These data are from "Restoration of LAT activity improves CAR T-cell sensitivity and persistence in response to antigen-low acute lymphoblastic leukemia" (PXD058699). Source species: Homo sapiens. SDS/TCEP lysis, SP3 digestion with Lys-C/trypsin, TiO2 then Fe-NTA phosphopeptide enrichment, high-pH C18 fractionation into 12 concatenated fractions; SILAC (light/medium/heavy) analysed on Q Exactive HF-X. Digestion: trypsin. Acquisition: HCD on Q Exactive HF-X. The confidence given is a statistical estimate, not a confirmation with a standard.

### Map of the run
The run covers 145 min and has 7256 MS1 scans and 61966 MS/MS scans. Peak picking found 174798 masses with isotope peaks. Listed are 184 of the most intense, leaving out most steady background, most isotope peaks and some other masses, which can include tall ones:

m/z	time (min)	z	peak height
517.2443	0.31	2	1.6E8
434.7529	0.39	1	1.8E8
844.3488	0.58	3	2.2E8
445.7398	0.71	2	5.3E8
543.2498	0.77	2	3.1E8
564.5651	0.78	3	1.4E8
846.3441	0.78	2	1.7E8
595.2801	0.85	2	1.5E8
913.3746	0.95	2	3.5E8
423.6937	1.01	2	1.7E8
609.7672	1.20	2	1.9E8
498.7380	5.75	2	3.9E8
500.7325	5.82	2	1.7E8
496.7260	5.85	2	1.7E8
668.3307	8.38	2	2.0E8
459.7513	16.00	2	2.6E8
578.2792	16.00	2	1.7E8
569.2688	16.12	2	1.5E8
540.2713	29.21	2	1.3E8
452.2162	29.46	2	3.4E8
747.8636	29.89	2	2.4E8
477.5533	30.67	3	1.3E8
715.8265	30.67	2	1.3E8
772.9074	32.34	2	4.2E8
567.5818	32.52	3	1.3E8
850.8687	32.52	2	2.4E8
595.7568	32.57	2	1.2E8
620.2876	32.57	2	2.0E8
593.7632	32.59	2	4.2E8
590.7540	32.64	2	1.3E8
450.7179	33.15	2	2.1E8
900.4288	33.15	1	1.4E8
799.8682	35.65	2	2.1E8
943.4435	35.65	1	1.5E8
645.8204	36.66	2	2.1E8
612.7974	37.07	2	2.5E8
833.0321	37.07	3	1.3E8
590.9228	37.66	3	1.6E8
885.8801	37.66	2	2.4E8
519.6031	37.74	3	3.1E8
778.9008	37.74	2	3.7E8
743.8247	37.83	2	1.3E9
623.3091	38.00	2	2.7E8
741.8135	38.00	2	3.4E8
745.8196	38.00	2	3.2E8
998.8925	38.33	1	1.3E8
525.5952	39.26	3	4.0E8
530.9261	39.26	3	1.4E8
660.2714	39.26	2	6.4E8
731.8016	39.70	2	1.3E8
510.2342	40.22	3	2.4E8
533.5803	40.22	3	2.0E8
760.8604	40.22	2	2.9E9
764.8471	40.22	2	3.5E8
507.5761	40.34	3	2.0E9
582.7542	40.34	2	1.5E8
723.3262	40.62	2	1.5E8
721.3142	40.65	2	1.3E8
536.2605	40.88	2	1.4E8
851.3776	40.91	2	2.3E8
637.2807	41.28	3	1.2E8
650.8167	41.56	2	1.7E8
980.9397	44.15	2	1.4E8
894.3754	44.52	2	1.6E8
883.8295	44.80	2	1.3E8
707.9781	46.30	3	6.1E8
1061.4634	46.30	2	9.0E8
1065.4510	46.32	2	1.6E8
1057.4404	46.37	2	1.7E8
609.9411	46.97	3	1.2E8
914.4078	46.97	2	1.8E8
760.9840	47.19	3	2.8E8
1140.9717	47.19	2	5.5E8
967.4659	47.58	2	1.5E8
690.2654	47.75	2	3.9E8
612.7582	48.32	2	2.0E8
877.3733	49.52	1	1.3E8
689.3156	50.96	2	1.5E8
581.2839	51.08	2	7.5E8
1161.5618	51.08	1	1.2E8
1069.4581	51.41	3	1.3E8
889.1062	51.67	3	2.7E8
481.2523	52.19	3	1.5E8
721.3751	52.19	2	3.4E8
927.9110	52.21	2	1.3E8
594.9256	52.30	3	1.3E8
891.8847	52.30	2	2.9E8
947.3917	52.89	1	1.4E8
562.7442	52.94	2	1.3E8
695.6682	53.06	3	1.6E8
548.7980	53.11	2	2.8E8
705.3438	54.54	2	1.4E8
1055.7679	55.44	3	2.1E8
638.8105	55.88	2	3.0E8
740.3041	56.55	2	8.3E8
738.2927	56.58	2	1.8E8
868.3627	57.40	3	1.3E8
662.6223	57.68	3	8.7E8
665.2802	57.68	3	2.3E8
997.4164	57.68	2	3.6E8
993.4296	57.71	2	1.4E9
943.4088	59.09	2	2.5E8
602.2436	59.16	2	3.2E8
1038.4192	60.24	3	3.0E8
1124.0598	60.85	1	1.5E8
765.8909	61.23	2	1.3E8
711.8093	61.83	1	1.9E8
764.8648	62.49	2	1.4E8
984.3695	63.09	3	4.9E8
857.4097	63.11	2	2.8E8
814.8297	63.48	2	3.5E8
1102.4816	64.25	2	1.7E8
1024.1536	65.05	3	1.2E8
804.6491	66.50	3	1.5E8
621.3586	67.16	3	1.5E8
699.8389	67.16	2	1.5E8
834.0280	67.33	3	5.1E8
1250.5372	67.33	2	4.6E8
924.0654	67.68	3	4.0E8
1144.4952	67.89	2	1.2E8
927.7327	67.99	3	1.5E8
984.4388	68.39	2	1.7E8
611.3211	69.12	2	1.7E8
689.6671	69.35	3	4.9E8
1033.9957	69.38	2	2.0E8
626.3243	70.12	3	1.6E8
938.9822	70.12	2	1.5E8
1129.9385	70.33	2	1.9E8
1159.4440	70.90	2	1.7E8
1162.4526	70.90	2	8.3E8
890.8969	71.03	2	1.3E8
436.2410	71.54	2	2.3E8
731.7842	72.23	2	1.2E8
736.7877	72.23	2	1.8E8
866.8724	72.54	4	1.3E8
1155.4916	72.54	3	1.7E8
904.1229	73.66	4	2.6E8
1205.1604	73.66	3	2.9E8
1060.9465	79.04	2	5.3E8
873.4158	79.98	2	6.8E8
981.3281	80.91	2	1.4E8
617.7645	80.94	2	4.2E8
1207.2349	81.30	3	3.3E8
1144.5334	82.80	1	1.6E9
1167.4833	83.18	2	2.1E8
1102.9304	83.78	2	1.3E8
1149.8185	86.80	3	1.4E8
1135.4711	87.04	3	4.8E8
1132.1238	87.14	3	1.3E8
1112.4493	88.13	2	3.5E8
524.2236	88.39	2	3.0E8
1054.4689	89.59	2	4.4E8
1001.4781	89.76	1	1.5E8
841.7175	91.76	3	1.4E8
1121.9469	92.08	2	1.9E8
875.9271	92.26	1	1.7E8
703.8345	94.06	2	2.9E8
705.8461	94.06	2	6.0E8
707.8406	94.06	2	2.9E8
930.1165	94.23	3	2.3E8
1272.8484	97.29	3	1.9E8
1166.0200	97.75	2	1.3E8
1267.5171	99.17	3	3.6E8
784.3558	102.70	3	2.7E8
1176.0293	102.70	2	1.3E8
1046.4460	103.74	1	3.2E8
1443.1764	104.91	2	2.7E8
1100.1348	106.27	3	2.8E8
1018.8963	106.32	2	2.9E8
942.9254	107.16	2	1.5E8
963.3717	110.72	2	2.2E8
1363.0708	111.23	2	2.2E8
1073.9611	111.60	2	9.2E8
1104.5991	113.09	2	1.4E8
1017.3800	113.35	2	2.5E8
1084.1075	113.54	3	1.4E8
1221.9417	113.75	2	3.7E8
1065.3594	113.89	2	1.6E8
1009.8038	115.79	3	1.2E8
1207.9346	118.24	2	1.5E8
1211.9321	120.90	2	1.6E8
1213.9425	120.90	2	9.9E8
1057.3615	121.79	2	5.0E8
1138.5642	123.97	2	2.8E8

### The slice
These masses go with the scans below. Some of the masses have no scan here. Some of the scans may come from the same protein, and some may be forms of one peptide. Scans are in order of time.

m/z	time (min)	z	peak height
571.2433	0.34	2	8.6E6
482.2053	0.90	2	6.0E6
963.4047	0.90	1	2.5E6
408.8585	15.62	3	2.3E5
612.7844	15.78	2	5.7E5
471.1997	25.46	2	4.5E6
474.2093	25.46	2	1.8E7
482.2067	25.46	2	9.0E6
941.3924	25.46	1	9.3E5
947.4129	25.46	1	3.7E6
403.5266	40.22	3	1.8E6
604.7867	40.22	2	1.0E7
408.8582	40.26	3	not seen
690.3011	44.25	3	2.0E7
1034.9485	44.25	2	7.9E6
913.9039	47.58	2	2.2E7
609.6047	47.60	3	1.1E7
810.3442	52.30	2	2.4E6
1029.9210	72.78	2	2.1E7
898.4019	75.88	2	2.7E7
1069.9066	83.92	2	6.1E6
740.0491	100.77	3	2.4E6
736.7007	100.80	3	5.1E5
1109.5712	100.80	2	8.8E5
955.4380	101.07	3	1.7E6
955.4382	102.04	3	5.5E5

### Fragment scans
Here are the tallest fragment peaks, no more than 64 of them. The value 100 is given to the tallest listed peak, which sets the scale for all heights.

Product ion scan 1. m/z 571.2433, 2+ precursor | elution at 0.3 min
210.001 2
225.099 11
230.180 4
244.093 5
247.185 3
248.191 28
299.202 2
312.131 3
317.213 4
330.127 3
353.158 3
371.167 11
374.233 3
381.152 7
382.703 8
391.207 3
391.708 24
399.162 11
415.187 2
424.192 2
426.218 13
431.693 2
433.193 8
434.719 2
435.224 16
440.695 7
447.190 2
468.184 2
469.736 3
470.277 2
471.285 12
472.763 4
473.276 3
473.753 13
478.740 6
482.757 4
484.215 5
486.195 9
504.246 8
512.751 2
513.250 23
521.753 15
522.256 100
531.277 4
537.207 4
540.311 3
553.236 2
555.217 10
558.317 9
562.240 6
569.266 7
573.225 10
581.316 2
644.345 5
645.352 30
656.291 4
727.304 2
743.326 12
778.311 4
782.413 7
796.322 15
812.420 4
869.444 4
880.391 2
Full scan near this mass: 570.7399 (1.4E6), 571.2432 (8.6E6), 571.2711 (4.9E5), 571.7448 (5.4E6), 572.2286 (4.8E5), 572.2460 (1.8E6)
Peak identities:
- 248.191: y2+ +PK(+4.03)
- 415.187: y3+ +S(+79.97)
- 569.266: y5+ +PG
- 656.291: y6+ +S
- 743.326: y7+ +S
- 880.391: y8+ +H
- 440.695: y8++
- 484.215: y9++ +S
- 399.162: b4+
- 486.195: b5+ +S
- 573.225: b6+ +S
- 727.304: b8+ +PG
- 230.180: y2-H2O+
- 317.213: y3-H3PO4+
- 374.233: y4-H3PO4+
- 471.285: y5-H3PO4+
- 558.317: y6-H3PO4+
- 645.352: y7-H3PO4+
- 782.413: y8-H3PO4+
- 391.708: y8-H3PO4++
- 431.693: y8-H2O++
- 869.444: y9-H3PO4+
- 435.224: y9-H3PO4++
- 478.740: y10-H3PO4++
- 244.093: b3-H2O+
- 381.152: b4-H2O+
- 468.184: b5-H2O+
- 555.217: b6-H2O+
- 796.322: b9-H3PO4+
- 447.190: b10-H3PO4++
- 371.167: a4+
- 522.256: precursor-H3PO4++
- 562.240: precursor-H2O++
- 225.099: int SH
- 312.131: int SSH
First choice: SSSHSSPGS(+79.97)PK(+4.03) [near certain]
Protein: Zinc finger CCHC domain-containing protein 8 (ZCCHC8, Q6NZY4)

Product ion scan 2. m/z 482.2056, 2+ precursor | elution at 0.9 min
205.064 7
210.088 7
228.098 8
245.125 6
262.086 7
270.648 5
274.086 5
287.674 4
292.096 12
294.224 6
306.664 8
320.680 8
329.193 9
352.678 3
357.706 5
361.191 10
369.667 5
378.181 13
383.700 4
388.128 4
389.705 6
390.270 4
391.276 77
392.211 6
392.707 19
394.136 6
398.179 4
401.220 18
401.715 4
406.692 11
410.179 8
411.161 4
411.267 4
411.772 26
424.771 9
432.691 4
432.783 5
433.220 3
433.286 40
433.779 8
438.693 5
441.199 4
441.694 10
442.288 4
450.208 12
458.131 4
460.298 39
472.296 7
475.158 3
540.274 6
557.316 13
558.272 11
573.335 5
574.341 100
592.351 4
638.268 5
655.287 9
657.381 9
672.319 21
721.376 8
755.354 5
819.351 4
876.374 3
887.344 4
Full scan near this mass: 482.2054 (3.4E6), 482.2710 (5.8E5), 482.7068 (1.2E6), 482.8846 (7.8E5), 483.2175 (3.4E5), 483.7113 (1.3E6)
Peak identities:
- 294.224: y2+ +LR(+6.02)
- 391.276: y3+ +P
- 558.272: y4+ +S(+79.97)
- 672.319: y5+ +N
- 819.351: y6+ +M(+15.99)
- 410.179: y6++
- 876.374: y7+ +G
- 438.693: y7++
- 292.096: b3+ +SGM(+15.99)
- 460.298: y4-H3PO4+
- 574.341: y5-H3PO4+
- 655.287: y5-NH3+
- 287.674: y5-H3PO4++
- 721.376: y6-H3PO4+
- 755.354: y6-CH4SO+
- 361.191: y6-H3PO4++
- 378.181: y6-CH4SO++
- 389.705: y7-H3PO4++
- 406.692: y7-CH4SO++
- 228.098: b3-CH4SO+
- 274.086: b3-H2O+
- 388.128: b4-H2O+
- 475.158: b5-H3PO4+
- 433.220: precursor-H3PO4++
- 450.208: precursor-CH4SO++
- 205.064: int GM(+15.99)
- 262.086: int M(+15.99)N
First choice: SGM(+15.99)NS(+79.97)PLR(+6.02) [near certain]
Protein: Zinc finger protein 148 (ZNF148, Q9UQR1)

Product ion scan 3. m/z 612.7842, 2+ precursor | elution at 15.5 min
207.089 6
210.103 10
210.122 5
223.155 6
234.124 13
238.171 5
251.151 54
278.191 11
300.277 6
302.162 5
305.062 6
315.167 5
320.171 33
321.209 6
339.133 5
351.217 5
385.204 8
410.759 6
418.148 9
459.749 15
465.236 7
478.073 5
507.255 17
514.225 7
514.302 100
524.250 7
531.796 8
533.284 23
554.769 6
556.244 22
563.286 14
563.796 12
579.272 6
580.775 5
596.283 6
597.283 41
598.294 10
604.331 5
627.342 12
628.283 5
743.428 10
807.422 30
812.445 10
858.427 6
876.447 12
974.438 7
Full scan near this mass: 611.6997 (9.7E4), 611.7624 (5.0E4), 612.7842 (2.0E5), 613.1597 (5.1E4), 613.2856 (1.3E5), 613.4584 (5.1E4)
Peak identities:
- 238.171: y2+ +SK(+4.03)
- 385.204: y3+ +M(+15.99)
- 597.283: y5+ +PD
- 807.422: y7+ +PI
- 974.438: y8+ +S(+79.97)
- 556.244: y9++ +H
- 251.151: b2+ +IH
- 418.148: b3+ +S(+79.97)
- 628.283: b5+ +PI
- 321.209: y3-CH4SO+
- 533.284: y5-CH4SO+
- 579.272: y5-H2O+
- 743.428: y7-CH4SO+
- 876.447: y8-H3PO4+
- 507.255: y9-H3PO4++
- 320.171: b3-H3PO4+
- 223.155: a2+
- 563.796: precursor-H3PO4++
- 305.062: int HS(+79.97)
First choice: IHS(+79.97)PIPDM(+15.99)SK(+4.03) [near certain]
Protein: Zinc finger CCHC domain-containing protein 8 (ZCCHC8, Q6NZY4)

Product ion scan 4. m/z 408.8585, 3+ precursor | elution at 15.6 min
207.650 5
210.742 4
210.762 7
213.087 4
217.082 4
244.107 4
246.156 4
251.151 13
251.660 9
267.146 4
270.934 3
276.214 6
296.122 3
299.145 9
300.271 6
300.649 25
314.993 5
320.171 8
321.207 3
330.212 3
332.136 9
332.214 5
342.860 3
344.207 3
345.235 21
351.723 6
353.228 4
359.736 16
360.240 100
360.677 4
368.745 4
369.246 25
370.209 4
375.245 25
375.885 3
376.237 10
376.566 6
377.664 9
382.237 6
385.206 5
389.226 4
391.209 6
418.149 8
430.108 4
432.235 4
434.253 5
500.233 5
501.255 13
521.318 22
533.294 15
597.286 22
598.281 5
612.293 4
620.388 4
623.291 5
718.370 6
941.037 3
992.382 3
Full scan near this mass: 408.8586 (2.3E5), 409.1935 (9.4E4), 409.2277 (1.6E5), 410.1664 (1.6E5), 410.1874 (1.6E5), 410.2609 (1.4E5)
Same neutral mass as scan 3, at another charge and at about the same time. Recurring here: that scan's b2+, b3+, y3+ and y5+.
Peak identities:
- 385.206: y3+ +M(+15.99)SK(+4.03)
- 500.233: y4+ +D
- 597.286: y5+ +P
- 299.145: y5++
- 251.151: b2+ +IH
- 418.149: b3+ +S(+79.97)
- 321.207: y3-CH4SO+
- 267.146: y5-CH4SO++
- 320.171: b3-H3PO4+
First choice: IHS(+79.97)PIPDM(+15.99)SK(+4.03) [likely]
Protein: Zinc finger CCHC domain-containing protein 8 (ZCCHC8, Q6NZY4), if the peptide is right

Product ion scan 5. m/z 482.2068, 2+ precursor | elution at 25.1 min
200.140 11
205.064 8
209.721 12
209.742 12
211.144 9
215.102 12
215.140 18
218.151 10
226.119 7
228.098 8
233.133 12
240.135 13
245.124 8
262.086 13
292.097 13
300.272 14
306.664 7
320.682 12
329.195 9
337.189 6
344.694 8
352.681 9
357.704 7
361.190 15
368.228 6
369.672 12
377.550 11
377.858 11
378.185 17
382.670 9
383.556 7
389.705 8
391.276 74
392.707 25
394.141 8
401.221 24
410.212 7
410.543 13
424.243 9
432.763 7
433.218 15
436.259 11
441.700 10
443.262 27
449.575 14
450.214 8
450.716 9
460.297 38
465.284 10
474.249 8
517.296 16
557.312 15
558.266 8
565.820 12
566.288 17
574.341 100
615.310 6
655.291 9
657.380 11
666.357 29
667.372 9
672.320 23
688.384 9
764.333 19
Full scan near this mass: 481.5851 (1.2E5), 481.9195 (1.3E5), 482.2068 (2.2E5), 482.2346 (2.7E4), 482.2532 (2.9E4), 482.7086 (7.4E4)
The same precursor as scan 2, but 24 min later. Recurring here: that scan's b3+, y3+, y4+ and y5+.
Peak identities:
- 391.276: y3+ +PLR(+6.02)
- 558.266: y4+ +S(+79.97)
- 672.320: y5+ +N
- 292.097: b3+ +SGM(+15.99)
- 460.297: y4-H3PO4+
- 574.341: y5-H3PO4+
- 655.291: y5-NH3+
- 361.190: y6-H3PO4++
- 389.705: y7-H3PO4++
- 228.098: b3-CH4SO+
- 433.218: precursor-H3PO4++
First choice: SGM(+15.99)NS(+79.97)PLR(+6.02) [near certain]
Protein: Zinc finger protein 148 (ZNF148, Q9UQR1)

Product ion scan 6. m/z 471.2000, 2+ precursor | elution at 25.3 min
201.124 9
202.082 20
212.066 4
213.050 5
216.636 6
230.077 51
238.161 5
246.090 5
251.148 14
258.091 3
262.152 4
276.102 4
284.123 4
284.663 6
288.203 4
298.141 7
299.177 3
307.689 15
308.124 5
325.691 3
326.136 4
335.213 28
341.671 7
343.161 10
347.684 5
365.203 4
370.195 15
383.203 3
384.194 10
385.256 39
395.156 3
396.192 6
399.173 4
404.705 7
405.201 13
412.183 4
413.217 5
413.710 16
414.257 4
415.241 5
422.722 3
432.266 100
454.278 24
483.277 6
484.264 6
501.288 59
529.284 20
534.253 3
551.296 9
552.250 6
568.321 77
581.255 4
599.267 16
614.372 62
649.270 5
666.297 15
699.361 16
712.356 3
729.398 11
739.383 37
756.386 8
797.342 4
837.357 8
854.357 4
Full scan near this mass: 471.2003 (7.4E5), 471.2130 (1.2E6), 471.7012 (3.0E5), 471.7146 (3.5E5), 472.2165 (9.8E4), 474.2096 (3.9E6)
Compared with scan 2, the neutral mass is about 22.01 Da lighter. Shifted by that mass, divided by the ion's charge: that scan's y6+ to 797.342, y6++ to 399.173, y7+ to 854.357.
Peak identities:
- 288.203: y2+ +LR
- 385.256: y3+ +P
- 552.250: y4+ +S(+79.97)
- 666.297: y5+ +N
- 797.342: y6+ +M
- 399.173: y6++
- 854.357: y7+ +G
- 276.102: b3+ +SGM
- 454.278: y4-H3PO4+
- 568.321: y5-H3PO4+
- 649.270: y5-NH3+
- 284.663: y5-H3PO4++
- 699.361: y6-H3PO4+
- 756.386: y7-H3PO4+
- 258.091: b3-H2O+
First choice: SGMNS(+79.97)PLR [near certain]
Protein: Zinc finger protein 148 (ZNF148, Q9UQR1)

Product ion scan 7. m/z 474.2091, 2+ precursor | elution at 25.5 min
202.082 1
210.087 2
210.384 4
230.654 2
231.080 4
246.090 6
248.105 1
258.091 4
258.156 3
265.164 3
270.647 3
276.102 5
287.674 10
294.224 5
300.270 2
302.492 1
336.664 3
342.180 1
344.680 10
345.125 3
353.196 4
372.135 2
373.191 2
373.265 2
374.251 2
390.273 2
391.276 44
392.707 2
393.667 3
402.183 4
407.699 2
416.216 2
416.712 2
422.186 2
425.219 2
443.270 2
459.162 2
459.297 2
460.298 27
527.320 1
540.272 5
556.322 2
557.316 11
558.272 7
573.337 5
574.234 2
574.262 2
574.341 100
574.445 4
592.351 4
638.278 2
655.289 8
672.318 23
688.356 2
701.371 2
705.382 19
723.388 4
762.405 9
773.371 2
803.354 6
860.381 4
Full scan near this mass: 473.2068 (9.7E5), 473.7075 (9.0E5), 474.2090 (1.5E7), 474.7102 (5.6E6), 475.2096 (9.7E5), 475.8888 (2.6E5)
Compared with scan 6, the neutral mass is about 6.02 Da heavier. Recurring here: that scan's b3+. Shifted by that mass: scan 6's y2+ to 294.224, y3+ to 391.276, y4+ to 558.272, y5+ to 672.318, y6+ to 803.354.
Peak identities:
- 294.224: y2+ +LR(+6.02)
- 391.276: y3+ +P
- 558.272: y4+ +S(+79.97)
- 672.318: y5+ +N
- 336.664: y5++
- 803.354: y6+ +M
- 402.183: y6++
- 860.381: y7+ +G
- 276.102: b3+ +SGM
- 373.265: y3-H2O+
- 374.251: y3-NH3+
- 460.298: y4-H3PO4+
- 230.654: y4-H3PO4++
- 574.341: y5-H3PO4+
- 655.289: y5-NH3+
- 287.674: y5-H3PO4++
- 705.382: y6-H3PO4+
- 353.196: y6-H3PO4++
- 393.667: y6-NH3++
- 762.405: y7-H3PO4+
- 422.186: y7-NH3++
- 258.091: b3-H2O+
- 372.135: b4-H2O+
- 459.162: b5-H3PO4+
- 248.105: a3+
- 425.219: precursor-H3PO4++
- 246.090: int MN
First choice: SGMNS(+79.97)PLR(+6.02) [near certain]
Protein: Zinc finger protein 148 (ZNF148, Q9UQR1)

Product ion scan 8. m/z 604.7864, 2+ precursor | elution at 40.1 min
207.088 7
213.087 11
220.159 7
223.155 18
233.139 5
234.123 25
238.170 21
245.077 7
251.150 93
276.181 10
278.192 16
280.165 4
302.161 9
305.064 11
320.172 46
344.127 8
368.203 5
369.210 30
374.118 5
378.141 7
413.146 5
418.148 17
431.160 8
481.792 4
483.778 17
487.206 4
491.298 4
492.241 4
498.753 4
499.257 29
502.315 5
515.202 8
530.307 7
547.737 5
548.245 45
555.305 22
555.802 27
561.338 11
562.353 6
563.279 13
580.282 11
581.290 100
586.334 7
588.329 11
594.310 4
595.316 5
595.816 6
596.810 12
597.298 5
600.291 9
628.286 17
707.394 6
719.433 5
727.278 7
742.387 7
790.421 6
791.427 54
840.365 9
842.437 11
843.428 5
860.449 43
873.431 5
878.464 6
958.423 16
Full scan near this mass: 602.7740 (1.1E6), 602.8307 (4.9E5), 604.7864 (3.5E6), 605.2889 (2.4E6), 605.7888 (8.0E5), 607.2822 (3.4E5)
Compared with scan 3, this peptide measures about 16.00 Da lighter. The peaks in common include scan 3's b2+, b3+, b5+ and y2+. Moved by the same mass, divided by the ion's charge: scan 3's y3+ to 369.210, y5+ to 581.290, y7+ to 791.427, y8+ to 958.423, y9++ to 548.245.
Peak identities:
- 238.170: y2+ +SK(+4.03)
- 369.210: y3+ +M
- 581.290: y5+ +PD
- 791.427: y7+ +PI
- 958.423: y8+ +S(+79.97)
- 548.245: y9++ +H
- 251.150: b2+ +IH
- 418.148: b3+ +S(+79.97)
- 515.202: b4+ +P
- 628.286: b5+ +I
- 840.365: b7+ +PD
- 220.159: y2-H2O+
- 563.279: y5-H2O+
- 860.449: y8-H3PO4+
- 499.257: y9-H3PO4++
- 233.139: b2-H2O+
- 320.172: b3-H3PO4+
- 530.307: b5-H3PO4+
- 742.387: b7-H3PO4+
- 873.431: b8-H3PO4+
- 223.155: a2+
- 487.206: a4+
- 600.291: a5+
- 555.802: precursor-H3PO4++
- 213.087: int PD
- 305.064: int HS(+79.97)
- 344.127: int PDM
- 378.141: int S(+79.97)PI
- 431.160: int PDMS
First choice: IHS(+79.97)PIPDMSK(+4.03) [near certain]
Protein: Zinc finger CCHC domain-containing protein 8 (ZCCHC8, Q6NZY4)

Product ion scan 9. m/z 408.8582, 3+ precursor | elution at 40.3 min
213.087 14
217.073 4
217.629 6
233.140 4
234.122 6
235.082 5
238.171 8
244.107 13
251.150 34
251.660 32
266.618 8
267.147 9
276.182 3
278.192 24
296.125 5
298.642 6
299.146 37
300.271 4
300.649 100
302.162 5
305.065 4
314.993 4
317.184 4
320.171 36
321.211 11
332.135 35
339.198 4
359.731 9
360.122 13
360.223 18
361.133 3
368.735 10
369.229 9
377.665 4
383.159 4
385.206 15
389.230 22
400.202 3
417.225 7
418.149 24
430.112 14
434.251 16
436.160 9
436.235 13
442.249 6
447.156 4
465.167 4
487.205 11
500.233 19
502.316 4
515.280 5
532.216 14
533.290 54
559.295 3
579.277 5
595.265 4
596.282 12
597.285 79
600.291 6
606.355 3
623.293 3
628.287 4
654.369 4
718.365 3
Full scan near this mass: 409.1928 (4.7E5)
The same neutral mass as scan 3, at another charge, but 25 min later. The peaks in common include that scan's b2+, b3+, b5+, y2+, y3+ and y5+.
Peak identities:
- 238.171: y2+ +SK(+4.03)
- 385.206: y3+ +M(+15.99)
- 500.233: y4+ +D
- 597.285: y5+ +P
- 299.146: y5++
- 251.150: b2+ +IH
- 418.149: b3+ +S(+79.97)
- 628.287: b5+ +PI
- 436.235: y4-CH4SO+
- 533.290: y5-CH4SO+
- 579.277: y5-H2O+
- 267.147: y5-CH4SO++
- 233.140: b2-H2O+
- 320.171: b3-H3PO4+
- 417.225: b4-H3PO4+
- 600.291: a5+
- 360.122: int PDM(+15.99)
- 447.156: int PDM(+15.99)S
First choice: IHS(+79.97)PIPDM(+15.99)SK(+4.03) [near certain]
Protein: Zinc finger CCHC domain-containing protein 8 (ZCCHC8, Q6NZY4)

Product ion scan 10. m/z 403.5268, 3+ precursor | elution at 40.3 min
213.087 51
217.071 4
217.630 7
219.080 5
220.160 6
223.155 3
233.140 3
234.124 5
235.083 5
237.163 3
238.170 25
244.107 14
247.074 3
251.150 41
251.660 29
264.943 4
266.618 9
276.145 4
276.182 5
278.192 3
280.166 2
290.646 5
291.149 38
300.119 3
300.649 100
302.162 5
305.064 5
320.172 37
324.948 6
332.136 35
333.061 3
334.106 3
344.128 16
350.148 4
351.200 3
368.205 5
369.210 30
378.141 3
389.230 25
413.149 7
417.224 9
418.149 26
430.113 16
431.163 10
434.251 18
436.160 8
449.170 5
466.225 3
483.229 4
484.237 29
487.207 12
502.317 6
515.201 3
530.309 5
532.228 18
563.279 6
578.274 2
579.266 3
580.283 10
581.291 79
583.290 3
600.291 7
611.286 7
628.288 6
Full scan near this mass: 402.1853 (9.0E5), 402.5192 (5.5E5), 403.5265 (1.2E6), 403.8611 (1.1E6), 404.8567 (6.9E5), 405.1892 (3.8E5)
Same neutral mass as scan 8, at another charge and at about the same time. The peaks in common include scan 8's b2+, b3+, b4+, b5+, y2+, y3+ and y5+.
Peak identities:
- 238.170: y2+ +SK(+4.03)
- 369.210: y3+ +M
- 484.237: y4+ +D
- 581.291: y5+ +P
- 291.149: y5++
- 251.150: b2+ +IH
- 418.149: b3+ +S(+79.97)
- 515.201: b4+ +P
- 628.288: b5+ +I
- 220.160: y2-H2O+
- 351.200: y3-H2O+
- 466.225: y4-H2O+
- 563.279: y5-H2O+
- 233.140: b2-H2O+
- 320.172: b3-H3PO4+
- 417.224: b4-H3PO4+
- 530.309: b5-H3PO4+
- 223.155: a2+
- 487.207: a4+
- 600.291: a5+
- 213.087: int PD
- 219.080: int MS
- 247.074: int DM
- 305.064: int HS(+79.97)
- 334.106: int DMS
- 344.128: int PDM
- 378.141: int S(+79.97)PI
- 431.163: int PDMS
First choice: IHS(+79.97)PIPDMSK(+4.03) [near certain]
Protein: Zinc finger CCHC domain-containing protein 8 (ZCCHC8, Q6NZY4)

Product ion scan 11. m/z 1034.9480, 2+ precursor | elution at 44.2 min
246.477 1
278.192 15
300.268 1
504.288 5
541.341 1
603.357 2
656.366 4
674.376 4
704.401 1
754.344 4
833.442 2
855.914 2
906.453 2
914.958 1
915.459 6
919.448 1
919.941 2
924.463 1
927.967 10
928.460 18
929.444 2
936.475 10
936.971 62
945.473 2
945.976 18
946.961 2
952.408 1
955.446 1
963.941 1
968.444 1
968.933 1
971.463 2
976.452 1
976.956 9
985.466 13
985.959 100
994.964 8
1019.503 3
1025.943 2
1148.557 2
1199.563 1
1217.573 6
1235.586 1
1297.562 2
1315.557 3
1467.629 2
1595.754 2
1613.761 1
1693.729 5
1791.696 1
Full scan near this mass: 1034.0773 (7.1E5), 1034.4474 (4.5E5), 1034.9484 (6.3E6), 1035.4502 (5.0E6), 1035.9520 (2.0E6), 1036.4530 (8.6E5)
Peak identities:
- 278.192: y2+ +PR(+6.02)
- 504.288: y4+ +PE
- 603.357: y5+ +V
- 704.401: y6+ +T
- 833.442: y7+ +E
- 1019.503: y9+ +GE
- 1148.557: y10+ +E
- 1315.557: y11+ +S(+79.97)
- 754.344: b5+
- 1791.696: b14+
- 945.473: y8-NH3+
- 1217.573: y11-H3PO4+
- 1297.562: y11-H2O+
- 541.341: b4-H3PO4+
- 656.366: b5-H3PO4+
- 952.408: b7-H3PO4+
- 1467.629: b12-H3PO4+
- 1693.729: b14-H3PO4+
- 985.959: precursor-H3PO4++
- 1025.943: precursor-H2O++
First choice: R(+6.02)R(+6.02)FS(+79.97)DS(+79.97)EGEETVPEPR(+6.02) [near certain]
Protein: Battenin (CLN3, Q13286)

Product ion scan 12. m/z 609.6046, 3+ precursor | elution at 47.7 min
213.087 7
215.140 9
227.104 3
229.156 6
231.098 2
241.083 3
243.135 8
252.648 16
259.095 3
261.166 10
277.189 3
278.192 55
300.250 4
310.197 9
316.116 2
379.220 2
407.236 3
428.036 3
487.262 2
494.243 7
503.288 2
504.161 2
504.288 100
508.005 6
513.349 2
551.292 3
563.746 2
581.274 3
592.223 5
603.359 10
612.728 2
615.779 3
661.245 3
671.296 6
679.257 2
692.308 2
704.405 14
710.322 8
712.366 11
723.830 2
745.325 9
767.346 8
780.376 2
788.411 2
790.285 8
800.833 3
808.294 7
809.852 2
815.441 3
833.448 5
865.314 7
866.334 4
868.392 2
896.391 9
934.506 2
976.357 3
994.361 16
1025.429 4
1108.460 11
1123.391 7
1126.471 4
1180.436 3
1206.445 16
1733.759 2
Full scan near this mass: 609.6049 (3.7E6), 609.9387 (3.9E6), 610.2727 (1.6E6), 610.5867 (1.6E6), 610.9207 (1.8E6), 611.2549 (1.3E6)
Against scan 11, the neutral mass is about 242.09 Da lighter. Shared peaks include that scan's y2+, y4+, y5+, y6+ and y7+.
Peak identities:
- 278.192: y2+ +PR(+6.02)
- 407.236: y3+ +E
- 504.288: y4+ +P
- 252.648: y4++
- 603.359: y5+ +V
- 704.405: y6+ +T
- 833.448: y7+ +E
- 310.197: b2+ +R(+6.02)F
- 592.223: b4+ +S(+79.97)D
- 679.257: b5+ +S
- 808.294: b6+ +E
- 865.314: b7+ +G
- 994.361: b8+ +E
- 1123.391: b9+ +E
- 612.728: b10++ +T
- 261.166: y2-NH3+
- 487.262: y4-NH3+
- 815.441: y7-H2O+
- 379.220: b3-H3PO4+
- 494.243: b4-H3PO4+
- 581.274: b5-H3PO4+
- 661.245: b5-H2O+
- 710.322: b6-H3PO4+
- 790.285: b6-H2O+
- 767.346: b7-H3PO4+
- 896.391: b8-H3PO4+
- 976.357: b8-H2O+
- 1025.429: b9-H3PO4+
- 1126.471: b10-H3PO4+
- 1206.445: b10-H2O+
- 563.746: b10-H3PO4++
- 213.087: int ET-H2O
- 227.104: int PE
- 231.098: int ET
- 241.083: int EE-H2O
- 259.095: int EE
- 316.116: int EGE
First choice: R(+6.02)FS(+79.97)DSEGEETVPEPR(+6.02) [near certain]
Protein: Battenin (CLN3, Q13286)

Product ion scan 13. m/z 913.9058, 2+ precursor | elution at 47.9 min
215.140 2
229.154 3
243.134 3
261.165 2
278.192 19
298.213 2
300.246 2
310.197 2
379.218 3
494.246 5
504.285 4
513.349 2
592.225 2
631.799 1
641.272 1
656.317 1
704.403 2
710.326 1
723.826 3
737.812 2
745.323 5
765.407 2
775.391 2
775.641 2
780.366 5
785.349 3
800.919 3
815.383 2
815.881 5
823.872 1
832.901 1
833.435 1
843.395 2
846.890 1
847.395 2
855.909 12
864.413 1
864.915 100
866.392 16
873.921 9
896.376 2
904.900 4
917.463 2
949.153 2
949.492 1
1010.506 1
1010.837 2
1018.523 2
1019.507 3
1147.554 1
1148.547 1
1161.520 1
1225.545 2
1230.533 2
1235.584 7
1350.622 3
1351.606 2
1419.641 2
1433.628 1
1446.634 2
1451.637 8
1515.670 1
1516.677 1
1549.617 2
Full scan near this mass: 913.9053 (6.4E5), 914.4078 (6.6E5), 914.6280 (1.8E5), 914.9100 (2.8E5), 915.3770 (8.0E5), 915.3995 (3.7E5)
The same neutral mass as scan 12, in a different charge state and at about the same time. The peaks in common include scan 12's b2+, b4+, y2+, y4+, y6+ and y7+.
Peak identities:
- 278.192: y2+ +PR(+6.02)
- 504.285: y4+ +PE
- 704.403: y6+ +TV
- 833.435: y7+ +E
- 1019.507: y9+ +GE
- 1148.547: y10+ +E
- 1235.584: y11+ +S
- 1350.622: y12+ +D
- 310.197: b2+ +R(+6.02)F
- 592.225: b4+ +S(+79.97)D
- 1549.617: b13+
- 261.165: y2-NH3+
- 1419.641: y13-H3PO4+
- 379.218: b3-H3PO4+
- 494.246: b4-H3PO4+
- 710.326: b6-H3PO4+
- 896.376: b8-H3PO4+
- 1225.545: b11-H3PO4+
- 1451.637: b13-H3PO4+
- 864.915: precursor-H3PO4++
- 904.900: precursor-H2O++
First choice: R(+6.02)FS(+79.97)DSEGEETVPEPR(+6.02) [near certain]
Protein: Battenin (CLN3, Q13286)

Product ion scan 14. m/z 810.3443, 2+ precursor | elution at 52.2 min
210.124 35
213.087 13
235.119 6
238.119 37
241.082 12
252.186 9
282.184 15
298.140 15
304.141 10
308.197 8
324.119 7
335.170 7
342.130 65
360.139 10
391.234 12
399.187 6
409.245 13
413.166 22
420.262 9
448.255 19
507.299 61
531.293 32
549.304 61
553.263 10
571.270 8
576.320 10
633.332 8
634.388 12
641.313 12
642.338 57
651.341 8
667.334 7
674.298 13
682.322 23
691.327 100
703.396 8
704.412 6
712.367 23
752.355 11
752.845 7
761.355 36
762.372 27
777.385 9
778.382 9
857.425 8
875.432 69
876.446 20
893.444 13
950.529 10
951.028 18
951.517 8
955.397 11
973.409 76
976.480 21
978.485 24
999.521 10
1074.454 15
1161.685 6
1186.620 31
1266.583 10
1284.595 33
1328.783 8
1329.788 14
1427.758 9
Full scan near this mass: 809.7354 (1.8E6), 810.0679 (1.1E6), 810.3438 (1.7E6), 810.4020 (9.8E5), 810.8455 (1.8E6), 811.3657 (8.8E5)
Peak identities:
- 282.184: y2+ +TR(+6.02)
- 507.299: y4+ +PQ
- 674.298: y5+ +S(+79.97)
- 973.409: y8+ +PSD
- 1074.454: y9+ +T
- 1284.595: y11+ +PL
- 691.327: y12++ +P
- 576.320: y5-H3PO4+
- 778.382: y7-H3PO4+
- 875.432: y8-H3PO4+
- 955.397: y8-H2O+
- 976.480: y9-H3PO4+
- 1186.620: y11-H3PO4+
- 1266.583: y11-H2O+
- 642.338: y12-H3PO4++
- 682.322: y12-H2O++
- 238.119: b3-H3PO4+
- 335.170: b4-H3PO4+
- 448.255: b5-H3PO4+
- 549.304: b6-H3PO4+
- 761.355: precursor-H3PO4++
- 308.197: int PPL
- 409.245: int PPLT
First choice: GT(+79.97)PPLTPSDS(+79.97)PQTR(+6.02) [near certain]
Protein: Zinc finger CCHC domain-containing protein 8 (ZCCHC8, Q6NZY4)

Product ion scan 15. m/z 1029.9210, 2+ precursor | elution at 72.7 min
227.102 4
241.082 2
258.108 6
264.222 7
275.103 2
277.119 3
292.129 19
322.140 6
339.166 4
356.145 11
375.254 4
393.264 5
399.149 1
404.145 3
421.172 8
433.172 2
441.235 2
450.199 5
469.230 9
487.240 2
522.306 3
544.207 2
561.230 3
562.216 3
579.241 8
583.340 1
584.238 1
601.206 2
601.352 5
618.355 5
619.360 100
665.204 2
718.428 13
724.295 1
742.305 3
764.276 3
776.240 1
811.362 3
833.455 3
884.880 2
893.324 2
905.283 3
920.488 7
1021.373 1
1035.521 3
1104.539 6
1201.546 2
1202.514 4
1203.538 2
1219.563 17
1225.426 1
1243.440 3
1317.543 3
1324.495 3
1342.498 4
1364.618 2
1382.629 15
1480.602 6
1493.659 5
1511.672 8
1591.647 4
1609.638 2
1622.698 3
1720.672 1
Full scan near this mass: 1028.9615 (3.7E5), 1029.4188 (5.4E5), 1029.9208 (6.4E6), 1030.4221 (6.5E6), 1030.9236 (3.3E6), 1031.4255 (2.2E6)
Peak identities:
- 264.222: y2+ +LK(+4.03)
- 393.264: y3+ +E
- 522.306: y4+ +E
- 619.360: y5+ +P
- 718.428: y6+ +V
- 833.455: y7+ +D
- 920.488: y8+ +S
- 1035.521: y9+ +D
- 1202.514: y10+ +S(+79.97)
- 1317.543: y11+ +D
- 1480.602: y12+ +Y
- 1609.638: y13+ +E
- 322.140: b3+ +SAY
- 450.199: b4+ +Q
- 579.241: b5+ +E
- 742.305: b6+ +Y
- 375.254: y3-H2O+
- 601.352: y5-H2O+
- 1104.539: y10-H3PO4+
- 1219.563: y11-H3PO4+
- 1382.629: y12-H3PO4+
- 1511.672: y13-H3PO4+
- 1591.647: y13-H2O+
- 1720.672: y14-NH3+
- 433.172: b4-NH3+
- 561.230: b5-H2O+
- 562.216: b5-NH3+
- 724.295: b6-H2O+
- 1243.440: b11-H3PO4+
- 1342.498: b12-H3PO4+
- 227.102: int PE
- 258.108: int QE
- 292.129: int YQ
- 356.145: int PEE
- 421.172: int YQE
- 469.230: int PEEL
- 584.238: int YQEY
First choice: SAYQEYDS(+79.97)DSDVPEELK(+4.03) [near certain]
Protein: Syndetin (VPS50, Q96JG6)

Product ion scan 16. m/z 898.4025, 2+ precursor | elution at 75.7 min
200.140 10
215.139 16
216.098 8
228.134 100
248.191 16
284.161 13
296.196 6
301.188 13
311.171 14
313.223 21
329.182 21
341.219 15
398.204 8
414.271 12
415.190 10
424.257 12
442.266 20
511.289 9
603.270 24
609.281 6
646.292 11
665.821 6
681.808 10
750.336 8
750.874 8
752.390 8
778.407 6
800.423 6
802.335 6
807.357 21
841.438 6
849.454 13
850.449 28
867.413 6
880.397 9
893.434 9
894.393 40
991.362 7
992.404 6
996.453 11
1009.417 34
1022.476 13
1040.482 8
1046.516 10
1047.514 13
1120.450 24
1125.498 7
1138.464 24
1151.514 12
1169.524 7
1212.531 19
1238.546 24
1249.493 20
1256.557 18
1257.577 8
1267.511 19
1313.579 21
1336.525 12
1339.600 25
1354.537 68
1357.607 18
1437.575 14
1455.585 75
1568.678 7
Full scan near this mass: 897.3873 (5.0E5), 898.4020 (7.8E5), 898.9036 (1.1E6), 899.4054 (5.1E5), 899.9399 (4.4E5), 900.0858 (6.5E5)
Peak identities:
- 248.191: y2+ +PK(+4.03)
- 415.190: y3+ +S(+79.97)
- 603.270: y5+ +ST
- 750.336: y6+ +F
- 807.357: y7+ +G
- 894.393: y8+ +S
- 1009.417: y9+ +D
- 1138.464: y10+ +E
- 1267.511: y11+ +E
- 1354.537: y12+ +S
- 1455.585: y13+ +T
- 1568.678: y14+ +L
- 228.134: b3+ +GGL
- 341.219: b4+ +L
- 442.266: b5+ +T
- 1040.482: y10-H3PO4+
- 1120.450: y10-H2O+
- 1169.524: y11-H3PO4+
- 1249.493: y11-H2O+
- 1256.557: y12-H3PO4+
- 1336.525: y12-H2O+
- 1357.607: y13-H3PO4+
- 1437.575: y13-H2O+
- 424.257: b5-H2O+
- 511.289: b6-H2O+
- 200.140: a3+
- 313.223: a4+
- 414.271: a5+
- 215.139: int LT
First choice: GGLLTSEEDSGFSTS(+79.97)PK(+4.03) [near certain]
Protein: Zinc finger protein 148 (ZNF148, Q9UQR1)

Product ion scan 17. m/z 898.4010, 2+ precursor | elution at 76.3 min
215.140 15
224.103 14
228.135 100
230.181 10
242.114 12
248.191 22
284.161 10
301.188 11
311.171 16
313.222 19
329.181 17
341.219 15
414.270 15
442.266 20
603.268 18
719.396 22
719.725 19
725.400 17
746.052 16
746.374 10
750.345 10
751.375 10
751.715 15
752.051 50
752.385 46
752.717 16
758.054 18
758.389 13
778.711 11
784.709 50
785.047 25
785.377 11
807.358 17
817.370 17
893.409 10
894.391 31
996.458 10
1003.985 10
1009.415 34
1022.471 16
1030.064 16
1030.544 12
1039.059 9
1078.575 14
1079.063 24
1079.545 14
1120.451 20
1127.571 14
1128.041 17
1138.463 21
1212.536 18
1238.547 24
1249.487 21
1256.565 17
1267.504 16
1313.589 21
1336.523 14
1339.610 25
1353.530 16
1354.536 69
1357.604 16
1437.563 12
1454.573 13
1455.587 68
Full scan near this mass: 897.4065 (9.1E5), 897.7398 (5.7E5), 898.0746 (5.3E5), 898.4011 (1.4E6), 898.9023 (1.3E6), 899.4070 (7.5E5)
The same precursor as scan 16. Recurring here: that scan's y6+, y7+, y8+, y9+, y10+, y11+, y12+ and y13+.
Peak identities:
- 248.191: y2+ +PK(+4.03)
- 603.268: y5+ +STS(+79.97)
- 750.345: y6+ +F
- 807.358: y7+ +G
- 894.391: y8+ +S
- 1009.415: y9+ +D
- 1138.463: y10+ +E
- 1267.504: y11+ +E
- 1354.536: y12+ +S
- 1455.587: y13+ +T
- 228.135: b3+ +GGL
- 341.219: b4+ +L
- 442.266: b5+ +T
- 230.181: y2-H2O+
- 1120.451: y10-H2O+
- 1249.487: y11-H2O+
- 1256.565: y12-H3PO4+
- 1336.523: y12-H2O+
- 1357.604: y13-H3PO4+
- 1437.563: y13-H2O+
- 313.222: a4+
- 414.270: a5+
- 215.140: int LT
First choice: GGLLTSEEDSGFSTS(+79.97)PK(+4.03) [very likely]; GGLLTSEEDSGFS(+79.97)TSPK(+4.03) [long shot]
Protein: Zinc finger protein 148 (ZNF148, Q9UQR1)

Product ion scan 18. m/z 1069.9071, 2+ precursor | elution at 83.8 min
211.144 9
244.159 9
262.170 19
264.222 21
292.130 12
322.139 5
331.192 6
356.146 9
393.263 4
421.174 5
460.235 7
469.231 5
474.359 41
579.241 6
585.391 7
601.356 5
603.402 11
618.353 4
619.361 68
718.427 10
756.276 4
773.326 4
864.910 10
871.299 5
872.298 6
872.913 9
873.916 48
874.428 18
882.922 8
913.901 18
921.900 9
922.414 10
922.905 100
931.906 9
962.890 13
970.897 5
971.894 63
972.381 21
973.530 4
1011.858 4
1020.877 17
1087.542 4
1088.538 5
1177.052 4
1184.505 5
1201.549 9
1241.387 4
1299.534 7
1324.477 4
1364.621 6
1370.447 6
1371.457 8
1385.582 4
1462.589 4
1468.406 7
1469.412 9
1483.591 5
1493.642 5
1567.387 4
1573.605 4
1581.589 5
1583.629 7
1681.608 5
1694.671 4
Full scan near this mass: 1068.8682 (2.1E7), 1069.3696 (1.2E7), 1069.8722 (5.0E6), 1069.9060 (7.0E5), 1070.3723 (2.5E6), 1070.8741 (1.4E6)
Relative to scan 15, the neutral mass is about 79.97 Da heavier. Shared peaks include that scan's b3+, b5+, y2+, y3+, y5+ and y6+.
Peak identities:
- 264.222: y2+ +LK(+4.03)
- 393.263: y3+ +E
- 619.361: y5+ +PE
- 718.427: y6+ +V
- 322.139: b3+ +SAY
- 579.241: b5+ +QE
- 1184.505: y10-H3PO4+
- 1299.534: y11-H3PO4+
- 1462.589: y12-H3PO4+
First choice: SAYQEYDS(+79.97)DS(+79.97)DVPEELK(+4.03) [very likely]
Protein: Syndetin (VPS50, Q96JG6)

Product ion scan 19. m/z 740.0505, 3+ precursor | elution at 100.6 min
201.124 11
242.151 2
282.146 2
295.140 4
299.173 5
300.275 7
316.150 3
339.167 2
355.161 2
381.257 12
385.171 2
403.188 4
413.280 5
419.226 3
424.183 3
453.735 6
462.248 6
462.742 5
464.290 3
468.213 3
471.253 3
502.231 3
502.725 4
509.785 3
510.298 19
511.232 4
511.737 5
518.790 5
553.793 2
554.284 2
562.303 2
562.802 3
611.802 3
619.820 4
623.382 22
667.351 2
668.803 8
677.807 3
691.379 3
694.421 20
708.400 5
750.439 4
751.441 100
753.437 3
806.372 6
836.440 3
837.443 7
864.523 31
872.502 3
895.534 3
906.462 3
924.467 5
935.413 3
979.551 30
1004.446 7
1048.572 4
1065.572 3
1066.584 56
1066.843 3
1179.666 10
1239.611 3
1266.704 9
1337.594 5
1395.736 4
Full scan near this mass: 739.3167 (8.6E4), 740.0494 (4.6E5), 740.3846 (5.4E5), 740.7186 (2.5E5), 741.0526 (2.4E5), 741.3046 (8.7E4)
Peak identities:
- 381.257: y3+ +SLR(+6.02)
- 510.298: y4+ +E
- 623.382: y5+ +I
- 694.421: y6+ +A
- 751.441: y7+ +G
- 864.523: y8+ +L
- 979.551: y9+ +D
- 1066.584: y10+ +S
- 1179.666: y11+ +L
- 1266.704: y12+ +S
- 1395.736: y13+ +E
- 299.173: b3+ +QGL
- 1239.611: b11+
- 677.807: b12++ +D
- 1048.572: y10-H2O+
- 282.146: b3-NH3+
- 413.280: b4-H2O+
- 339.167: b6-H2O++
- 806.372: b7-NH3+
- 935.413: b8-NH3+
- 468.213: b8-NH3++
- 471.253: b9-H3PO4++
- 511.232: b9-H2O++
- 511.737: b9-NH3++
- 1337.594: b12-NH3+
- 668.803: b12-H2O++
- 201.124: int SL
- 242.151: int LGA
- 316.150: int LSD
- 355.161: int PQE
First choice: QGLK(+4.03)S(+79.97)PQESLSDLGAIESLR(+6.02) [near certain]
Protein: Syndetin (VPS50, Q96JG6)

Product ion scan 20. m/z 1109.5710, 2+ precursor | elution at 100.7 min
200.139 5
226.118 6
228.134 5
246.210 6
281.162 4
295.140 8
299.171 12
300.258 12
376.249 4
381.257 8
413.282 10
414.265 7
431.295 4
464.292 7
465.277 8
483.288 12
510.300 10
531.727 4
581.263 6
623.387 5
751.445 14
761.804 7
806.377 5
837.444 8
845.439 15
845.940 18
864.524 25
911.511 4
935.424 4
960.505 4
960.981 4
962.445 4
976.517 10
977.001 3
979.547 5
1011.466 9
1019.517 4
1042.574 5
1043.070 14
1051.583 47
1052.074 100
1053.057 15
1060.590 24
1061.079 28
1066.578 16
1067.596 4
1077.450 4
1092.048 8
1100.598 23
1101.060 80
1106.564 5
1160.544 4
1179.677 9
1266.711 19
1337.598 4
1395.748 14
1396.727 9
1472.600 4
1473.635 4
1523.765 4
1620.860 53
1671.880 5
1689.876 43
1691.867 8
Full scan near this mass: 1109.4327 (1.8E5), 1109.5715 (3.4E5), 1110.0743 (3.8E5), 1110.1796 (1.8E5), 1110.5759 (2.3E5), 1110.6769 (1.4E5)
Same neutral mass as scan 19, in a different charge state and at about the same time. Recurring here: scan 19's y5+, y7+, y8+, y9+, y10+, y11+, y12+ and y13+.
Peak identities:
- 381.257: y3+ +SLR(+6.02)
- 510.300: y4+ +E
- 623.387: y5+ +I
- 751.445: y7+ +GA
- 864.524: y8+ +L
- 979.547: y9+ +D
- 1066.578: y10+ +S
- 1179.677: y11+ +L
- 1266.711: y12+ +S
- 1395.748: y13+ +E
- 1620.860: y15+ +PQ
- 960.505: y17++ +K(+4.03)S(+79.97)
- 299.171: b3+ +QGL
- 431.295: b4+ +K(+4.03)
- 1019.517: b19++
- 1689.876: y16-H3PO4+
- 845.439: y16-H3PO4++
- 911.511: y17-H3PO4++
- 281.162: b3-H2O+
- 413.282: b4-H2O+
- 414.265: b4-NH3+
- 581.263: b5-NH3+
- 806.377: b7-NH3+
- 935.424: b8-NH3+
- 1337.598: b12-NH3+
- 845.940: b16-H2O++
- 1060.590: precursor-H3PO4++
- 1101.060: precursor-NH3++
- 226.118: int PQ
- 246.210: int LK(+4.03)
First choice: QGLK(+4.03)S(+79.97)PQESLSDLGAIESLR(+6.02) [near certain]
Protein: Syndetin (VPS50, Q96JG6)

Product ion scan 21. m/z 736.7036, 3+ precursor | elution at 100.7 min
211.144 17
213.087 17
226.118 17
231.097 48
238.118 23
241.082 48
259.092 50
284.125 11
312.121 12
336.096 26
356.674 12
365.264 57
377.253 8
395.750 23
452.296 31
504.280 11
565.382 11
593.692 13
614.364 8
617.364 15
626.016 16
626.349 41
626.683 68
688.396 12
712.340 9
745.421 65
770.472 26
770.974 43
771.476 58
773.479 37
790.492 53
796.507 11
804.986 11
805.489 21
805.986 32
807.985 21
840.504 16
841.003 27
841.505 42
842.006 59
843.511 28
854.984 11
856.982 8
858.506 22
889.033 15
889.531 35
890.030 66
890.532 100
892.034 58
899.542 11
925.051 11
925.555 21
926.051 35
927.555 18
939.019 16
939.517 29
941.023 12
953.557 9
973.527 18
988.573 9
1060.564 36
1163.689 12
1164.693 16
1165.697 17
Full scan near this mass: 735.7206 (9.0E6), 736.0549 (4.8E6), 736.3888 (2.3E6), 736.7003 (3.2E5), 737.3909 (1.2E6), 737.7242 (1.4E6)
Peak identities:
- 504.280: y4+
- 617.364: y5+ +I
- 688.396: y6+ +A
- 745.421: y7+ +G
- 858.506: y8+ +L
- 973.527: y9+ +D
- 1060.564: y10+ +S
- 840.504: y8-H2O+
First choice: QGLKS(+79.97)PQESLSDLGAIESLR [likely]; QGLKSPQES(+79.97)LSDLGAIESLR [long shot]
Protein: Syndetin (VPS50, Q96JG6)

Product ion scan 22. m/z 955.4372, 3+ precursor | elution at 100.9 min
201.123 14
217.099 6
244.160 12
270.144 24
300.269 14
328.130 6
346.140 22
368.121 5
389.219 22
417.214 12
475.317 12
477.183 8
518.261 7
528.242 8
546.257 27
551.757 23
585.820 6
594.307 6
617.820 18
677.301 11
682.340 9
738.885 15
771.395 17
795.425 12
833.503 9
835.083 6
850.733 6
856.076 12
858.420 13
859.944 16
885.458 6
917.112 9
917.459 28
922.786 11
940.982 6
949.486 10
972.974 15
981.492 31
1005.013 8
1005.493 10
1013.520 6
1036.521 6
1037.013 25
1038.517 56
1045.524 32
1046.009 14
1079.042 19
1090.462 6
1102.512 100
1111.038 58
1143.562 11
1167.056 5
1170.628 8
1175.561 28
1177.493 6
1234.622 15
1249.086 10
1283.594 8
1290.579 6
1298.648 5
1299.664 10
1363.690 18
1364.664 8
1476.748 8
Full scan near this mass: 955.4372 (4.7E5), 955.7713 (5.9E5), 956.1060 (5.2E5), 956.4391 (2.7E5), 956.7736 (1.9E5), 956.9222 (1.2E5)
Peak identities:
- 771.395: y6+
- 858.420: y7+ +S
- 1102.512: y9+ +PM(+15.99)
- 551.757: y9++
- 1234.622: y10+ +K(+4.03)
- 617.820: y10++
- 1363.690: y11+ +E
- 682.340: y11++
- 1476.748: y12+ +I
- 738.885: y12++
- 795.425: y13++ +L
- 859.944: y14++ +E
- 917.459: y15++ +D
- 981.492: y16++ +Q
- 1045.524: y17++ +Q
- 1111.038: y18++ +M
- 1175.561: y19++ +E
- 1249.086: y20++ +F
- 201.123: b2+ +SL
- 368.121: b3+ +S(+79.97)
- 1038.517: y9-CH4SO+
- 1170.628: y10-CH4SO+
- 585.820: y10-CH4SO++
- 885.458: y15-CH4SO++
- 949.486: y16-CH4SO++
- 972.974: y16-NH3++
- 1013.520: y17-CH4SO++
- 1036.521: y17-H2O++
- 1037.013: y17-NH3++
- 1079.042: y18-CH4SO++
- 1143.562: y19-CH4SO++
- 1167.056: y19-NH3++
- 1283.594: y21-H3PO4++
- 270.144: b3-H3PO4+
- 417.214: b4-H3PO4+
- 546.257: b5-H3PO4+
- 677.301: b6-H3PO4+
- 1177.493: b10-H3PO4+
- 1290.579: b11-H3PO4+
- 922.786: precursor-H3PO4+++
First choice: SLS(+79.97)FEMQQDELIEK(+4.03)PM(+15.99)SPMQYAR(+6.02) [very likely]
Protein: Influenza virus NS1A-binding protein (IVNS1ABP, Q9Y6Y0)

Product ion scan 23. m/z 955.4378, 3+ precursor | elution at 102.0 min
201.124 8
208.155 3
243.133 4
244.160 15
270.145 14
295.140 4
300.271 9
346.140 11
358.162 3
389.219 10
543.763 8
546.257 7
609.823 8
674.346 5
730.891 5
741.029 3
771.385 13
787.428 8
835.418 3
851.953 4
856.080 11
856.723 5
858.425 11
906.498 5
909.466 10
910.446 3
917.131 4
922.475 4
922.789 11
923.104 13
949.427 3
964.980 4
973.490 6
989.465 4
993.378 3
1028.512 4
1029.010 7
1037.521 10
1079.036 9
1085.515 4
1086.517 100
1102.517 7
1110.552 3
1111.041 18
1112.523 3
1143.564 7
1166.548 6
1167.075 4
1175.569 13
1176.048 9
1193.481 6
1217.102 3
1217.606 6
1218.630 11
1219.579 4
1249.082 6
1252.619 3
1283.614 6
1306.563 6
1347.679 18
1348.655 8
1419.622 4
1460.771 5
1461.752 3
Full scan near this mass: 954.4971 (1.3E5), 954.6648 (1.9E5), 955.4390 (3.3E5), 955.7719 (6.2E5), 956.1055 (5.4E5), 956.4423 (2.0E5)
The same precursor as scan 22. A modification may sit on another residue here, which would move the fragments between the two sites. Recurring here: scan 22's b2+, y6+, y7+, y18++, y19++ and y20++.
Peak identities:
- 674.346: y5+
- 771.385: y6+ +P
- 858.425: y7+ +S
- 989.465: y8+ +M
- 1086.517: y9+ +P
- 543.763: y9++
- 1218.630: y10+ +K(+4.03)
- 609.823: y10++
- 1347.679: y11+ +E
- 1460.771: y12+ +I
- 730.891: y12++
- 787.428: y13++ +L
- 851.953: y14++ +E
- 909.466: y15++ +D
- 973.490: y16++ +Q
- 1037.521: y17++ +Q
- 1111.041: y18++ +M(+15.99)
- 1175.569: y19++ +E
- 1249.082: y20++ +F
- 201.124: b2+ +SL
- 964.980: y16-NH3++
- 1028.512: y17-H2O++
- 1029.010: y17-NH3++
- 1079.036: y18-CH4SO++
- 1102.517: y18-NH3++
- 1143.564: y19-CH4SO++
- 1166.548: y19-H2O++
- 1217.102: y20-CH4SO++
- 1283.614: y21-H3PO4++
- 270.145: b3-H3PO4+
- 546.257: b5-H3PO4+
- 1193.481: b10-H3PO4+
- 1306.563: b11-H3PO4+
- 1112.523: b19-H3PO4++
- 922.789: precursor-H3PO4+++
- 949.427: precursor-H2O+++
- 243.133: int EL
- 358.162: int DEL
- 1217.606: y20-CH4SO++ iso1
First choice: SLS(+79.97)FEM(+15.99)QQDELIEK(+4.03)PMSPMQYAR(+6.02) [near certain]
Protein: Influenza virus NS1A-binding protein (IVNS1ABP, Q9Y6Y0)

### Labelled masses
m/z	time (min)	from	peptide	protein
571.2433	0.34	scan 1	SSSHSSPGS(+79.97)PK(+4.03)	ZCCHC8
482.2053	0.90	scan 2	SGM(+15.99)NS(+79.97)PLR(+6.02)	ZNF148
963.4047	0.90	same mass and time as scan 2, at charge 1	SGM(+15.99)NS(+79.97)PLR(+6.02)	ZNF148
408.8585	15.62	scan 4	IHS(+79.97)PIPDM(+15.99)SK(+4.03) (uncertain)	ZCCHC8, if the peptide is right
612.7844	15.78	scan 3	IHS(+79.97)PIPDM(+15.99)SK(+4.03)	ZCCHC8
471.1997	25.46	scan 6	SGMNS(+79.97)PLR	ZNF148
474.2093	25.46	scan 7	SGMNS(+79.97)PLR(+6.02)	ZNF148
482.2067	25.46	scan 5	SGM(+15.99)NS(+79.97)PLR(+6.02)	ZNF148
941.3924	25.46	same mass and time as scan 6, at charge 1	SGMNS(+79.97)PLR	ZNF148
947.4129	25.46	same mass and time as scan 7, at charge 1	SGMNS(+79.97)PLR(+6.02)	ZNF148
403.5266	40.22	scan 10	IHS(+79.97)PIPDMSK(+4.03)	ZCCHC8
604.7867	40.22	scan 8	IHS(+79.97)PIPDMSK(+4.03)	ZCCHC8
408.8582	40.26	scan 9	IHS(+79.97)PIPDM(+15.99)SK(+4.03)	ZCCHC8
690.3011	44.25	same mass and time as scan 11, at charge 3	R(+6.02)R(+6.02)FS(+79.97)DS(+79.97)EGEETVPEPR(+6.02)	CLN3
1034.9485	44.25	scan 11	R(+6.02)R(+6.02)FS(+79.97)DS(+79.97)EGEETVPEPR(+6.02)	CLN3
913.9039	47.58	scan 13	R(+6.02)FS(+79.97)DSEGEETVPEPR(+6.02)	CLN3
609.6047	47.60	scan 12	R(+6.02)FS(+79.97)DSEGEETVPEPR(+6.02)	CLN3
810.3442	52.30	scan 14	GT(+79.97)PPLTPSDS(+79.97)PQTR(+6.02)	ZCCHC8
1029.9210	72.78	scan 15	SAYQEYDS(+79.97)DSDVPEELK(+4.03)	VPS50
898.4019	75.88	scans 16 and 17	GGLLTSEEDSGFSTS(+79.97)PK(+4.03)	ZNF148
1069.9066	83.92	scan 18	SAYQEYDS(+79.97)DS(+79.97)DVPEELK(+4.03)	VPS50
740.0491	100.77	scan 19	QGLK(+4.03)S(+79.97)PQESLSDLGAIESLR(+6.02)	VPS50
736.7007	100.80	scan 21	QGLKS(+79.97)PQESLSDLGAIESLR (site uncertain)	VPS50
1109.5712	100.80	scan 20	QGLK(+4.03)S(+79.97)PQESLSDLGAIESLR(+6.02)	VPS50
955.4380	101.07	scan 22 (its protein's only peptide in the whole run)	SLS(+79.97)FEMQQDELIEK(+4.03)PM(+15.99)SPMQYAR(+6.02)	IVNS1ABP (rests on one peptide)
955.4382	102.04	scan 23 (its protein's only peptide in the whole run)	SLS(+79.97)FEM(+15.99)QQDELIEK(+4.03)PMSPMQYAR(+6.02)	IVNS1ABP (rests on one peptide)

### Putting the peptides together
- Scans 1, 3, 8, 9, 10 and 14: 3 peptides of Zinc finger CCHC domain-containing protein 8 (ZCCHC8, Q6NZY4). These scans cover residues 419-429, 491-504 and 656-665 of its 707 residues. Scan 4 may belong here too.
- Scans 2, 5, 6, 7, 16 and 17: 2 peptides of Zinc finger protein 148 (ZNF148, Q9UQR1). These scans cover residues 292-308 and 661-668 of its 794 residues.
- Scans 11, 12 and 13: 2 peptides of Battenin (CLN3, Q13286). These scans cover residues 9-24 of its 438 residues.
- Scans 15, 18, 19, 20 and 21: 2 peptides of Syndetin (VPS50, Q96JG6). These scans cover residues 11-30 and 552-568 of its 964 residues.